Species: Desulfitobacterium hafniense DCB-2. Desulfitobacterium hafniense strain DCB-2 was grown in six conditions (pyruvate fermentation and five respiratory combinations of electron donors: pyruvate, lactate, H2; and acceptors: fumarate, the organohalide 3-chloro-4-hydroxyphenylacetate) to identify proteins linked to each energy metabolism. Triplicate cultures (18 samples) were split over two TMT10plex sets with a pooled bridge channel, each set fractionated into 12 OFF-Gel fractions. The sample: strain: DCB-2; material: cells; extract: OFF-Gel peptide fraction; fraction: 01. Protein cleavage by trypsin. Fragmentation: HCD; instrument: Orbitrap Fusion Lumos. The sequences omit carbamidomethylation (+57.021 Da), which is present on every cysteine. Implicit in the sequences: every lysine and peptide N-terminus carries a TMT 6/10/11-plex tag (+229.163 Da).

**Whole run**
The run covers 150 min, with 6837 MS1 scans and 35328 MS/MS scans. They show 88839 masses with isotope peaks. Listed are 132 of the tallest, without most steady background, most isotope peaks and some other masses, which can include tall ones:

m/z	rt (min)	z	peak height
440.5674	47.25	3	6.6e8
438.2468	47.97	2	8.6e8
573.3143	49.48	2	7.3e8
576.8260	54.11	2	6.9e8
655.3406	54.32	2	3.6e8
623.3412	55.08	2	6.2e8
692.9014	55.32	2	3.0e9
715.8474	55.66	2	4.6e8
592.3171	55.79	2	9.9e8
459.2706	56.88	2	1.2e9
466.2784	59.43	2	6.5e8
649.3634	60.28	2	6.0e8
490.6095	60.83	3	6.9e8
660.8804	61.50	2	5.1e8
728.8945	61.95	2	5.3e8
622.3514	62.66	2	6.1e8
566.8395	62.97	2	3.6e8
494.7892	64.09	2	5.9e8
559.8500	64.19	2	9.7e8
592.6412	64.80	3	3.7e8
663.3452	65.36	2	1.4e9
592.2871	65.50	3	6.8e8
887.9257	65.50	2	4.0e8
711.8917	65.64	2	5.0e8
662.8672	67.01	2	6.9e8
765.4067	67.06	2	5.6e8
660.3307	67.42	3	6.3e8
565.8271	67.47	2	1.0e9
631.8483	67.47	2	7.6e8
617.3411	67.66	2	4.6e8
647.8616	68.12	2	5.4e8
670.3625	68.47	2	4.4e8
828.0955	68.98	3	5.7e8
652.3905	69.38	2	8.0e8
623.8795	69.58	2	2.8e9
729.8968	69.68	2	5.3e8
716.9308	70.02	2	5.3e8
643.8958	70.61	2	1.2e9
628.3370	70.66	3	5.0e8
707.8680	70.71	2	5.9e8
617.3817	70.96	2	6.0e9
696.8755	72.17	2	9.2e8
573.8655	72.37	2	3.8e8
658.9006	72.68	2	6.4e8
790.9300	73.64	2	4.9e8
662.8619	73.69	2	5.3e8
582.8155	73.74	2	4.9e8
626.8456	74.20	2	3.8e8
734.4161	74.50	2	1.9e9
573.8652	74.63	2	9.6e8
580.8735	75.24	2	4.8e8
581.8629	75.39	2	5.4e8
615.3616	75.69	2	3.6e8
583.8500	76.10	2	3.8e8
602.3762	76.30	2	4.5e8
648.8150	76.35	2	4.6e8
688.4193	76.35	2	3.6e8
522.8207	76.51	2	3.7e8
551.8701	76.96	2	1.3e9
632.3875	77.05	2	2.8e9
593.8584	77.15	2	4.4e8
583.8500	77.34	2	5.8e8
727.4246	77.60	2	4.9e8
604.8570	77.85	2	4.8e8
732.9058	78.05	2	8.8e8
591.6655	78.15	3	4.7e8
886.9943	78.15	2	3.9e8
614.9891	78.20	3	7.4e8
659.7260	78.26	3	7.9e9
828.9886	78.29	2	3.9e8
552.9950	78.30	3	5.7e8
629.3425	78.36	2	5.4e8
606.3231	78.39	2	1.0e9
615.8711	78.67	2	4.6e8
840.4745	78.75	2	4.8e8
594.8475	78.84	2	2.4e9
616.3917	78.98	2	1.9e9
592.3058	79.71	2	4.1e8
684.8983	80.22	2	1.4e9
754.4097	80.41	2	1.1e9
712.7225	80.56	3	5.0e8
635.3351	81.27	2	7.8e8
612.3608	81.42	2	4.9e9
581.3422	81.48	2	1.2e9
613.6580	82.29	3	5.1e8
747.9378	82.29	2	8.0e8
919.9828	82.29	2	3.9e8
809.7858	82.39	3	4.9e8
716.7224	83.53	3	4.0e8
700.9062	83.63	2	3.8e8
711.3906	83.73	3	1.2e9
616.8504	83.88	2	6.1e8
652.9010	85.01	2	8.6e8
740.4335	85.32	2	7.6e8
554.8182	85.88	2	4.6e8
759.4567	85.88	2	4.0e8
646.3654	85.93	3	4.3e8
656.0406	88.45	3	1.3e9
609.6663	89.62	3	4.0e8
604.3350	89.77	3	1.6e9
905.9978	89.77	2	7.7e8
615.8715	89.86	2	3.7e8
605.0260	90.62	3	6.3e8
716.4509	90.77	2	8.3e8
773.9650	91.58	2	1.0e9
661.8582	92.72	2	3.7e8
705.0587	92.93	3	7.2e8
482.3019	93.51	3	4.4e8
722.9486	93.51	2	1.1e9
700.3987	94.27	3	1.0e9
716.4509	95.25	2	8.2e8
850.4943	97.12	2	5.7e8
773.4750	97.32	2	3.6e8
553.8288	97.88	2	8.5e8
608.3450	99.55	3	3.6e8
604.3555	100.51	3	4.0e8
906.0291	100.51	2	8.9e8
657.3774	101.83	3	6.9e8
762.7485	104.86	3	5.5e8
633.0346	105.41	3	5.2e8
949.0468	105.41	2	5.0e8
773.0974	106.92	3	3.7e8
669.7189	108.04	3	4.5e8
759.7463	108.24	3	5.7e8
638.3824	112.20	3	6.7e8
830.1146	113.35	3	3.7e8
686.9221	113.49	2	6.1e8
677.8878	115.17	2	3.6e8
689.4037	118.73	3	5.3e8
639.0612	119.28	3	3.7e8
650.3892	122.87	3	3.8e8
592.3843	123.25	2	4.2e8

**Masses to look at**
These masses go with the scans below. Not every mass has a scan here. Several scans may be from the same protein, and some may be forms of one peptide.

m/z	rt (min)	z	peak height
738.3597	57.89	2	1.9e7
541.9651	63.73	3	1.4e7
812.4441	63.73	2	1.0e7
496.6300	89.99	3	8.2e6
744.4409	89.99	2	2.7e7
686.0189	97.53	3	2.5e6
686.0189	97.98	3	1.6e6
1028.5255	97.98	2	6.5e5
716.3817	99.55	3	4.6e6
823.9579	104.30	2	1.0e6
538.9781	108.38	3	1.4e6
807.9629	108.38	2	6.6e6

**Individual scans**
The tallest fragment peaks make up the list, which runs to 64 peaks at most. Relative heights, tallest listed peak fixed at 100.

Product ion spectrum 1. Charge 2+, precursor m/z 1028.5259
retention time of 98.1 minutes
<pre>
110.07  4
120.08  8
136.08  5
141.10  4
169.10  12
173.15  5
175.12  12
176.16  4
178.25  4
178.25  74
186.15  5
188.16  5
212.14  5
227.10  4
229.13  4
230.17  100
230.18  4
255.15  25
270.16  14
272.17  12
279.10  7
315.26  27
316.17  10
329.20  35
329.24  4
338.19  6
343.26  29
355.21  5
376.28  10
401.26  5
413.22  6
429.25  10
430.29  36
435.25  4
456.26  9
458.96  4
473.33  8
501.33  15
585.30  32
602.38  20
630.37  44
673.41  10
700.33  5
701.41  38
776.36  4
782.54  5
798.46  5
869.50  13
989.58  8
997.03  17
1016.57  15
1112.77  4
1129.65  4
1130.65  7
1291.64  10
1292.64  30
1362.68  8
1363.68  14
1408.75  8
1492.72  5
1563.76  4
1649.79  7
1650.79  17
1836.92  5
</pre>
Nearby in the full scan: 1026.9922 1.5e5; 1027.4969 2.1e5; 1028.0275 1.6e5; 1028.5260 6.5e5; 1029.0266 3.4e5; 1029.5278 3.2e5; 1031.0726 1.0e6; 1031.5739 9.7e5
Sequences that fit:
* ISAEAPAFIYDETM(ox)PR (prob. 99%)
From: Ribosomal protein uS12 methylthiotransferase RimO (rimO, Q24W37)
Fragment matches: immonium F = 120.08, immonium Y = 136.08, y1 = 175.12, cleaved tag = 230.17, y2-17 = 255.15, y2 = 272.17, a1 = 315.26, int PAF = 316.17, b1 = 343.26, y3-64 = 355.21, int PAFI = 429.25, b2 = 430.29, y4-64 = 456.26, a3 = 473.33, b3 = 501.33, y5-64 = 585.30, a4 = 602.38, b4 = 630.37, a5 = 673.41, y6-64 = 700.33, b5 = 701.41, b6 = 798.46, b7 = 869.50, b8 = 1016.57, b9 = 1129.65, y11-64 = 1291.64, y12-64 = 1362.68, y12-64 M+1 = 1363.68, y15-64 = 1649.79

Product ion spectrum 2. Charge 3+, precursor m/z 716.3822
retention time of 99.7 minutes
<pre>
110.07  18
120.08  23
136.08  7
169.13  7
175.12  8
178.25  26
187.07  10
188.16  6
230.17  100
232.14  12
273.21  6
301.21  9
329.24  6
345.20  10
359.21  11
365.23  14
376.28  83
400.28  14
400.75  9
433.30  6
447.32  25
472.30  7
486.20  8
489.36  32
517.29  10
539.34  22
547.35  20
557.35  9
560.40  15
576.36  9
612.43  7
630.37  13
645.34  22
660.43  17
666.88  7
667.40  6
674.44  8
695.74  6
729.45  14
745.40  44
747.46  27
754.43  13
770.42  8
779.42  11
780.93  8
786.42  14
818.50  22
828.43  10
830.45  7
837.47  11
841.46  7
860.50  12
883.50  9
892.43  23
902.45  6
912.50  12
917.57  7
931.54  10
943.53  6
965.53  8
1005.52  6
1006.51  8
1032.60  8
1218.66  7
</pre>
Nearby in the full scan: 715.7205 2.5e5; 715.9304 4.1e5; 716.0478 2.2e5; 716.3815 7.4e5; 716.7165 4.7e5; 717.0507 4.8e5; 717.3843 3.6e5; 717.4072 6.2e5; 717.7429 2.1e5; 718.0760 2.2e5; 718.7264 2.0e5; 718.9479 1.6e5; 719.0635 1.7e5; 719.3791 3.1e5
Sequences that fit:
* AESIDM(ox)ILQM(ox)SQYK (prob. 99%)
From: Ribosomal protein uS12 methylthiotransferase RimO (rimO, Q24W37)
Fragment matches: immonium Y = 136.08, cleaved tag = 230.17, a1 = 273.21, b1 = 301.21, y1 = 376.28, b3 = 517.29, y2 = 539.34, b4 = 630.37, y3 = 667.40, b5 = 745.40, y4 = 754.43, b6-64 = 828.43, y5-64 = 837.47, b6 = 892.43, y6-64 = 965.53, b7 = 1005.52, b7 M+1 = 1006.51

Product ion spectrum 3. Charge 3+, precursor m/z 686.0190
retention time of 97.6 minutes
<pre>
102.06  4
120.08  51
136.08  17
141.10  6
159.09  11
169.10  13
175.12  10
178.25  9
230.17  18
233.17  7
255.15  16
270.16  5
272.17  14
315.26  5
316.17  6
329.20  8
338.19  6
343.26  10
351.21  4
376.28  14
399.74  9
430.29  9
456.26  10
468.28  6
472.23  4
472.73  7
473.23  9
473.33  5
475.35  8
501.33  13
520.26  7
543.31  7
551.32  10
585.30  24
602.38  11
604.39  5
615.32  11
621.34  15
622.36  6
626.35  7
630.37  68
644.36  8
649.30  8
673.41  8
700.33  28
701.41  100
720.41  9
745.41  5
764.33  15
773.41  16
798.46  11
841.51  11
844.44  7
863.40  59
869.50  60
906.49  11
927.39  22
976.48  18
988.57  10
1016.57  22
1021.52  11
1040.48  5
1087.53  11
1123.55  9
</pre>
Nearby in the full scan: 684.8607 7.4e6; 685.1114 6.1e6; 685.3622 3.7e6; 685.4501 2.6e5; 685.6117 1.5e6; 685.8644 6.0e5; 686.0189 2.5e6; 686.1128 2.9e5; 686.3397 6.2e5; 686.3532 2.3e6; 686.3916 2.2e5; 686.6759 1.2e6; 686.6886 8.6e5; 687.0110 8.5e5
The same neutral mass as scan 1, at another charge. Recurring here: scan 1's b3, b4, b5, b6, b7, b8, y1 and y2.
Sequences that fit:
* ISAEAPAFIYDETM(ox)PR (prob. 99%)
From: Ribosomal protein uS12 methylthiotransferase RimO (rimO, Q24W37)
Fragment matches: immonium E = 102.06, immonium F = 120.08, immonium Y = 136.08, int AP-28 = 141.10, int AP = 169.10, y1 = 175.12, cleaved tag = 230.17, y2-17 = 255.15, y2 = 272.17, a1 = 315.26, int PAF = 316.17, b1 = 343.26, b2 = 430.29, y4-64 = 456.26, a3 = 473.33, b3 = 501.33, y4 = 520.26, y5-64 = 585.30, a4 = 602.38, b4 = 630.37, y5 = 649.30, a5 = 673.41, y6-64 = 700.33, b5 = 701.41, y6 = 764.33, b6 = 798.46, a7 = 841.51, y7-64 = 863.40, b7 = 869.50, y7 = 927.39, y8-64 = 976.48, a8 = 988.57, b8 = 1016.57, y8 = 1040.48, y9-64 = 1123.55

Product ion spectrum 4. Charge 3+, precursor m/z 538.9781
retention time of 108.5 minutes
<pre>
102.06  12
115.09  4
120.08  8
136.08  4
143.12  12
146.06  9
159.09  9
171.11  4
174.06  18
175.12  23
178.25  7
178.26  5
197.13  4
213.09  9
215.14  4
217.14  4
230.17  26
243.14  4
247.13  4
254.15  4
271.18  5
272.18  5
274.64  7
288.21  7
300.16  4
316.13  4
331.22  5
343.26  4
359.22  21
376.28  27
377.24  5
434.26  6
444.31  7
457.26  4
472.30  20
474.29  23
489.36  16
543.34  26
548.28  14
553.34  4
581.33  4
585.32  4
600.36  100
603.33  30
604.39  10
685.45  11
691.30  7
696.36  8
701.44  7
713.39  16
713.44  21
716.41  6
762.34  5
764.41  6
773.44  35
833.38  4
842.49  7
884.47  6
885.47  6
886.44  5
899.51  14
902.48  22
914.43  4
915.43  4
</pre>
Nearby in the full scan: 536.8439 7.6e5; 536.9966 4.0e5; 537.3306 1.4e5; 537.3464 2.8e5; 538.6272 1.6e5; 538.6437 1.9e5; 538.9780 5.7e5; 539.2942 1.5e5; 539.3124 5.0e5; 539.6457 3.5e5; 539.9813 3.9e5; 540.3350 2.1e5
Sequences that fit:
* EIAGIEGIEWIR (prob. 99%)
From: a variant or close relative of Ribosomal protein uS12 methylthiotransferase RimO (rimO, Q24W37)
Fragment matches: immonium E = 102.06, int GI-28 = 143.12, immonium W = 159.09, int GI = 171.11, y1 = 175.12, int IE-28 = 215.14, cleaved tag = 230.17, int IE = 243.14, y2-17 = 271.18, y2 = 288.21, int GIE = 300.16, int EW = 316.13, a1 = 331.22, b1 = 359.22, a2 = 444.31, y3-17 = 457.26, b2 = 472.30, y3 = 474.29, b3 = 543.34, y4-18 = 585.32, b4 = 600.36, y4 = 603.33, a5 = 685.45, b5 = 713.44, y5 = 716.41, y6 = 773.44, b6 = 842.49, y7-18 = 884.47, y7-18 M+1 = 885.47, b7 = 899.51, y7 = 902.48

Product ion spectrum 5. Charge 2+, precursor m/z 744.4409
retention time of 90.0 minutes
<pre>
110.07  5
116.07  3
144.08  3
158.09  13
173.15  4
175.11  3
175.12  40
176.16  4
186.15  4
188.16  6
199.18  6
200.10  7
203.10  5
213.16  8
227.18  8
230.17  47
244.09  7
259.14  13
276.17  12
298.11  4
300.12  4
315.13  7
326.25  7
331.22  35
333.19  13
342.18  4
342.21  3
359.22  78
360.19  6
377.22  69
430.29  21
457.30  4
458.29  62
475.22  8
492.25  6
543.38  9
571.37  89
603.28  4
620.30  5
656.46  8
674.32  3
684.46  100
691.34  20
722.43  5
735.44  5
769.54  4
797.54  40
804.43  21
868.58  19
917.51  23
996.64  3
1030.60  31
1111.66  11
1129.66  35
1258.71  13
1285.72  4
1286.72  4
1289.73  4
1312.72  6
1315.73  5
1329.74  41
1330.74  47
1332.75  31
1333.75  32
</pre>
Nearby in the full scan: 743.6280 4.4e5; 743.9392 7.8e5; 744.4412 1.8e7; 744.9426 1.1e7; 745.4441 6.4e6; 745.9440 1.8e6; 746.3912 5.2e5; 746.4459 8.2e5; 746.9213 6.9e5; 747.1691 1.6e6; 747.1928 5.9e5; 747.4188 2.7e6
Sequences that fit:
* EVLLIAQDTTR (prob. 99%)
From: Ribosomal protein uS12 methylthiotransferase RimO (rimO, Q24W37)
Fragment matches: y1-17 = 158.09, int TT-28 = 175.11, y1 = 175.12, int LL-28 = 199.18, int AQ = 200.10, int TT = 203.10, int VL = 213.16, int LL = 227.18, cleaved tag = 230.17, int QD = 244.09, y2-17 = 259.14, y2 = 276.17, int AQD = 315.13, int VLL = 326.25, a1 = 331.22, b1 = 359.22, y3-17 = 360.19, y3 = 377.22, a2 = 430.29, b2 = 458.29, y4-17 = 475.22, y4 = 492.25, a3 = 543.38, b3 = 571.37, y5-17 = 603.28, y5 = 620.30, a4 = 656.46, y6-17 = 674.32, b4 = 684.46, y6 = 691.34, precursor-18^2 = 735.44, a5 = 769.54, b5 = 797.54, y7 = 804.43, b6 = 868.58, y8 = 917.51, b7 = 996.64, y9 = 1030.60, b8 = 1111.66, y10 = 1129.66

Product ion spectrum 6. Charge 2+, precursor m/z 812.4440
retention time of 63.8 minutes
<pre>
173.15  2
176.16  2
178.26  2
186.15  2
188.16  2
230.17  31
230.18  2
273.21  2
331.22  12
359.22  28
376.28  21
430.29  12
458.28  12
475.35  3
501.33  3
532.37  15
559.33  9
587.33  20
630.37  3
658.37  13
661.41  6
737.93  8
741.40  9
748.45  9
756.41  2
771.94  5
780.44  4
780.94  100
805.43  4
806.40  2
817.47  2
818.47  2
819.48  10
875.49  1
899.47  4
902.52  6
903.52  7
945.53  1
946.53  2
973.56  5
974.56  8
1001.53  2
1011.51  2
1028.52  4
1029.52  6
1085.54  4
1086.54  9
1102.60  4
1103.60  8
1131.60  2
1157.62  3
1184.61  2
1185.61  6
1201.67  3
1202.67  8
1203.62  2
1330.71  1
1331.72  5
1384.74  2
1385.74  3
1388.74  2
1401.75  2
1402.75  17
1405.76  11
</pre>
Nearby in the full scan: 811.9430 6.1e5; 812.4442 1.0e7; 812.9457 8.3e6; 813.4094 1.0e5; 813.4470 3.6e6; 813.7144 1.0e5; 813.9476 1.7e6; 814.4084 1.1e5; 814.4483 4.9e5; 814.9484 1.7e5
Sequences that fit:
* EVEAM(ox)ASEGVK (prob. 99%)
From: Ribosomal protein uS12 methylthiotransferase RimO (rimO, Q24W37)
Fragment matches: cleaved tag = 230.17, a1 = 331.22, b1 = 359.22, y1 = 376.28, a2 = 430.29, b2 = 458.28, y2 = 475.35, y3 = 532.37, a3 = 559.33, b3 = 587.33, a4 = 630.37, b4 = 658.37, y4 = 661.41, b5-64 = 741.40, y5 = 748.45, precursor-64^2 = 780.44, y6 = 819.48, b7-64 = 899.47, y7-64 = 902.52, y7-64 M+1 = 903.52, y8-64 = 973.56, b8-64 = 1028.52, b9-64 = 1085.54, y9-64 = 1102.60, b10-64 = 1184.61, y10-64 = 1201.67

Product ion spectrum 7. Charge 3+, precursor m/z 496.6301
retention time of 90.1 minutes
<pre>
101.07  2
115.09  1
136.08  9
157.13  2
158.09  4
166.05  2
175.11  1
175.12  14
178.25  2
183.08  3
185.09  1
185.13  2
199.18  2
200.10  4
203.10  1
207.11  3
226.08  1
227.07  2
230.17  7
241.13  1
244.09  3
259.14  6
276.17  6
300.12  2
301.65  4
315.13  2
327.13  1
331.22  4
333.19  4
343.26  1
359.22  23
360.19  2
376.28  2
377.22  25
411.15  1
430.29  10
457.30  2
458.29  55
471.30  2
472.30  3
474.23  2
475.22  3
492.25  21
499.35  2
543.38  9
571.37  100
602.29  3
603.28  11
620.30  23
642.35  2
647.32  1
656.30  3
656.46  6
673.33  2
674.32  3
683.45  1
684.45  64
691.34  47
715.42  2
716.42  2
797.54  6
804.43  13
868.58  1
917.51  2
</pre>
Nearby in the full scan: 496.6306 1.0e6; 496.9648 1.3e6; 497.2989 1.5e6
Same neutral mass as scan 5, in a different charge state and at about the same time. Shared peaks include that scan's y1, y2, y3, y4, y5, y6, y7 and y8.
Sequences that fit:
* EVLLIAQDTTR (prob. 99%)
From: Ribosomal protein uS12 methylthiotransferase RimO (rimO, Q24W37)
Fragment matches: immonium Q = 101.07, int IA-28 = 157.13, y1-17 = 158.09, int TT-28 = 175.11, y1 = 175.12, int TT-18 = 185.09, int IA = 185.13, int AQ = 200.10, int TT = 203.10, cleaved tag = 230.17, int QD = 244.09, y2-17 = 259.14, y2 = 276.17, y5-18^2 = 301.65, int AQD = 315.13, a1 = 331.22, b1 = 359.22, y3-17 = 360.19, y3 = 377.22, a2 = 430.29, b2 = 458.29, y4-18 = 474.23, y4-17 = 475.22, y4 = 492.25, a3 = 543.38, b3 = 571.37, y5-18 = 602.29, y5-17 = 603.28, y5 = 620.30, a4 = 656.46, y6-18 = 673.33, y6-17 = 674.32, b4 = 684.45, y6 = 691.34, b5 = 797.54, y7 = 804.43, b6 = 868.58, y8 = 917.51

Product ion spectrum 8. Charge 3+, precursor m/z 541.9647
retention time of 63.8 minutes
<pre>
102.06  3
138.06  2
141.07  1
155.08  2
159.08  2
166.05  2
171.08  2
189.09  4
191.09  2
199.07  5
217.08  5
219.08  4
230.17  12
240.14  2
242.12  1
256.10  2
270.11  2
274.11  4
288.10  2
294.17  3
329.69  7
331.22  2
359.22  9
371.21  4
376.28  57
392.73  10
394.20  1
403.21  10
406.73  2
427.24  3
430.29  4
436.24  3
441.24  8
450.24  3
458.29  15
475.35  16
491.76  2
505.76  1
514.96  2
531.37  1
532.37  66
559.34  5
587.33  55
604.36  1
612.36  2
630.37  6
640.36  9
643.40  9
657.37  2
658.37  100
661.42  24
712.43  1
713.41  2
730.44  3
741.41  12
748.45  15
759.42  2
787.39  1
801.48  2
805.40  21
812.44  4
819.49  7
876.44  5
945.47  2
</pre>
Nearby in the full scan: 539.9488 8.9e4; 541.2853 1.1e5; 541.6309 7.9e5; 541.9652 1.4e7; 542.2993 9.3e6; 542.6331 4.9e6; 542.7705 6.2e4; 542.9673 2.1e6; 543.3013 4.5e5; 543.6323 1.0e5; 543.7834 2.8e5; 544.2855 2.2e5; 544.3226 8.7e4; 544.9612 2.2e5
The same neutral mass as scan 6, in a different charge state and at about the same time. Shared peaks include that scan's b3, b4, y1, y2, y3, y4, y5 and y6.
Sequences that fit:
* EVEAM(ox)ASEGVK (prob. 99%)
From: Ribosomal protein uS12 methylthiotransferase RimO (rimO, Q24W37)
Fragment matches: immonium E = 102.06, int AS-18 = 141.07, int AS = 159.08, int SE-28 = 189.09, int AM(ox)-28 = 191.09, int SE-18 = 199.07, int SE = 217.08, int AM(ox) = 219.08, cleaved tag = 230.17, int SEG-18 = 256.10, int SEG = 274.11, a1 = 331.22, b1 = 359.22, y1 = 376.28, a2 = 430.29, b2 = 458.29, y2 = 475.35, y3 = 532.37, a3 = 559.34, b3 = 587.33, a4 = 630.37, b4-18 = 640.36, y4-18 = 643.40, b4 = 658.37, y4 = 661.42, y5-18 = 730.44, b5-64 = 741.41, y5 = 748.45, b5-18 = 787.39, y6-18 = 801.48, b5 = 805.40, precursor^2 = 812.44, y6 = 819.49, b6 = 876.44, b7-18 = 945.47

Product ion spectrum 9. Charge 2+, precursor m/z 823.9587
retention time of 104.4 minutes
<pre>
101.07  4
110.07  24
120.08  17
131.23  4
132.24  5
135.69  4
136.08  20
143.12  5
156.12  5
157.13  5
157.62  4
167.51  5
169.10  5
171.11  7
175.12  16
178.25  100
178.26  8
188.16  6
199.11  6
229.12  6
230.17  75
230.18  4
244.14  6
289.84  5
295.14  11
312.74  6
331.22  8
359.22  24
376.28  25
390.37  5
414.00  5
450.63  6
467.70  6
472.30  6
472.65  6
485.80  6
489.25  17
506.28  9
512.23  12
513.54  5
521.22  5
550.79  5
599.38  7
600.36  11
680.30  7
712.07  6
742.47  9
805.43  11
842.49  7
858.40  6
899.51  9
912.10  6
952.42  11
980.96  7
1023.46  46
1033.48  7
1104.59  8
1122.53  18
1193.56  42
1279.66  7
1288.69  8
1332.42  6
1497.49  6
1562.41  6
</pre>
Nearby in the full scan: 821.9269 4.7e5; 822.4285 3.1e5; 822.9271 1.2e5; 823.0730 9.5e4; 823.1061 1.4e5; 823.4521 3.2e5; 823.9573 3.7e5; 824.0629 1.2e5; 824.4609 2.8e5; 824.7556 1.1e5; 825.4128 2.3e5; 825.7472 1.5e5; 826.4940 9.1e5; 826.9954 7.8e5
Compared with scan 4, this peptide measures about 31.99 Da heavier. The peaks in common include that scan's b1, b2, b4, b6, b7 and y1. Moved by the same mass: that scan's y3 to 506.28, y6 to 805.43.
Sequences that fit:
* EIAGIEGIEW(diox)IR (prob. 85%)
* none of these (prob. 15%)
From: a variant or close relative of Ribosomal protein uS12 methylthiotransferase RimO (rimO, Q24W37)
Fragment matches: y1 = 175.12, cleaved tag = 230.17, a1 = 331.22, b1 = 359.22, b2 = 472.30, y3-17 = 489.25, y3 = 506.28, b4 = 600.36, y6 = 805.43, b6 = 842.49, b7 = 899.51, y9 = 1104.59, y11 = 1288.69

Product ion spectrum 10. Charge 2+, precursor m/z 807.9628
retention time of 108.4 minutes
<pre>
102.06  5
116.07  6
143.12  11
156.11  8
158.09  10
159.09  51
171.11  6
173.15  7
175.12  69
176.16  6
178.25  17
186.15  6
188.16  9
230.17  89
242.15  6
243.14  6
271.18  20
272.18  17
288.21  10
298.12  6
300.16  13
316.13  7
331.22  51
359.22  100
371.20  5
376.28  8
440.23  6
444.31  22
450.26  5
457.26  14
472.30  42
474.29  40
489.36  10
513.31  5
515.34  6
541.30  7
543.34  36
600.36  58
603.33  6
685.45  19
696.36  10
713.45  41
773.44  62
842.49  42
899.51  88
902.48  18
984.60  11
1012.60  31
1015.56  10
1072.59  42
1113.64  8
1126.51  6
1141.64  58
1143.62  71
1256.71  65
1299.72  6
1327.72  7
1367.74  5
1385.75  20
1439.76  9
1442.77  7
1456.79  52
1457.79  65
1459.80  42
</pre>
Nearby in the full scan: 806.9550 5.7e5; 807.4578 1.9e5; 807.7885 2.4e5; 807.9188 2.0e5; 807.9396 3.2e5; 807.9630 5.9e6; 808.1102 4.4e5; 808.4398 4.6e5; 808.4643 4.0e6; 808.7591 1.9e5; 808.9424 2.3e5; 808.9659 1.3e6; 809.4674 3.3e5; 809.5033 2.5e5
Same neutral mass as scan 4, at another charge and at about the same time. Recurring here: scan 4's b6, b7, y1, y2, y3, y4, y6 and y7.
Sequences that fit:
* EIAGIEGIEWIR (prob. 99%)
From: a variant or close relative of Ribosomal protein uS12 methylthiotransferase RimO (rimO, Q24W37)
Fragment matches: immonium E = 102.06, int GI-28 = 143.12, y1-17 = 158.09, immonium W = 159.09, int GI = 171.11, y1 = 175.12, cleaved tag = 230.17, int IAG = 242.15, int IE = 243.14, y2-17 = 271.18, y2 = 288.21, int EW-18 = 298.12, int GIE = 300.16, int EW = 316.13, a1 = 331.22, b1 = 359.22, int AGIE = 371.20, a2 = 444.31, y3-17 = 457.26, b2 = 472.30, y3 = 474.29, a3 = 515.34, b3 = 543.34, b4 = 600.36, y4 = 603.33, a5 = 685.45, b5 = 713.45, y6 = 773.44, b6 = 842.49, b7 = 899.51, y7 = 902.48, a8 = 984.60, b8 = 1012.60, y8 = 1015.56, y9 = 1072.59, a9 = 1113.64, b9 = 1141.64, y10 = 1143.62, y11 = 1256.71, a10 = 1299.72, b10 = 1327.72

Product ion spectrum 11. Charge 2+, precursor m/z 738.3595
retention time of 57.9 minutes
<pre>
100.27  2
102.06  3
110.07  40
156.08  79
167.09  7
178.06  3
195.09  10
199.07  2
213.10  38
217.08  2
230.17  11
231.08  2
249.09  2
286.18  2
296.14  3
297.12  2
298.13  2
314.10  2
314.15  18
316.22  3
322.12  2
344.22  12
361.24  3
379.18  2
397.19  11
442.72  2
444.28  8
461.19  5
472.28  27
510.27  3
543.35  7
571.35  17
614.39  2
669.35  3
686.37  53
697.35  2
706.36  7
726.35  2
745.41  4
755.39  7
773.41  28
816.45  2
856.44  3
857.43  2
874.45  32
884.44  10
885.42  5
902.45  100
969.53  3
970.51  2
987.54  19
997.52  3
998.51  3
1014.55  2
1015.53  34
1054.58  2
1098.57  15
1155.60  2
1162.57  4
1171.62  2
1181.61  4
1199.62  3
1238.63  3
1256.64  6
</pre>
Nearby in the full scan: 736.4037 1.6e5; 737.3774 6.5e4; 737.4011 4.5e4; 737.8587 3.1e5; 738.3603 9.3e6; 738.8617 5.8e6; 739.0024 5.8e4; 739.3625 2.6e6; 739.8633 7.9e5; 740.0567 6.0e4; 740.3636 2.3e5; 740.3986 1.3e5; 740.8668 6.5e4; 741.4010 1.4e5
Sequences that fit:
* NQVDSEIM(ox)TGH (prob. 99%)
From: Ribosomal protein uS12 methylthiotransferase RimO (rimO, Q24W37)
Fragment matches: immonium E = 102.06, immonium H = 110.07, y1 = 156.08, y2-18 = 195.09, int SE-18 = 199.07, y2 = 213.10, int SE = 217.08, cleaved tag = 230.17, int M(ox)T-18 = 231.08, int M(ox)T = 249.09, y3-18 = 296.14, y3 = 314.15, a1 = 316.22, b1 = 344.22, y4-64 = 397.19, a2 = 444.28, y4 = 461.19, b2 = 472.28, y5-64 = 510.27, a3 = 543.35, b3 = 571.35, b4-17 = 669.35, b4 = 686.37, precursor-64^2 = 706.36, y7-64 = 726.35, a5 = 745.41, b5-18 = 755.39, b5 = 773.41, a6 = 874.45, b6-18 = 884.44, b6-17 = 885.42, b6 = 902.45, a7 = 987.54, b7-18 = 997.52, b7-17 = 998.51, b7 = 1015.53, b8-64 = 1098.57, b8 = 1162.57, b9-64 = 1199.62, b10-64 = 1256.64

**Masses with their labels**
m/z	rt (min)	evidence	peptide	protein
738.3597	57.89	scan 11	NQVDSEIM(ox)TGH	rimO
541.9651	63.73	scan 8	EVEAM(ox)ASEGVK	rimO
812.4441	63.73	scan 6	EVEAM(ox)ASEGVK	rimO
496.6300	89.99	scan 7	EVLLIAQDTTR	rimO
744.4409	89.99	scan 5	EVLLIAQDTTR	rimO
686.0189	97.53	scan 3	ISAEAPAFIYDETM(ox)PR	rimO
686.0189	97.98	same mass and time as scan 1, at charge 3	ISAEAPAFIYDETM(ox)PR	rimO
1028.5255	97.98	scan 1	ISAEAPAFIYDETM(ox)PR	rimO
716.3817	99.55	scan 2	AESIDM(ox)ILQM(ox)SQYK	rimO
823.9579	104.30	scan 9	EIAGIEGIEW(diox)IR	a variant or close relative of rimO
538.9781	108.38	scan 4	EIAGIEGIEWIR	a variant or close relative of rimO
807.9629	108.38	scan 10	EIAGIEGIEWIR	a variant or close relative of rimO

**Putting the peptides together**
- Scans 1, 2, 3, 4, 5, 6, 7, 8, 9, 10 and 11: 6 peptides of Ribosomal protein uS12 methylthiotransferase RimO (rimO, Q24W37) or of its close relatives.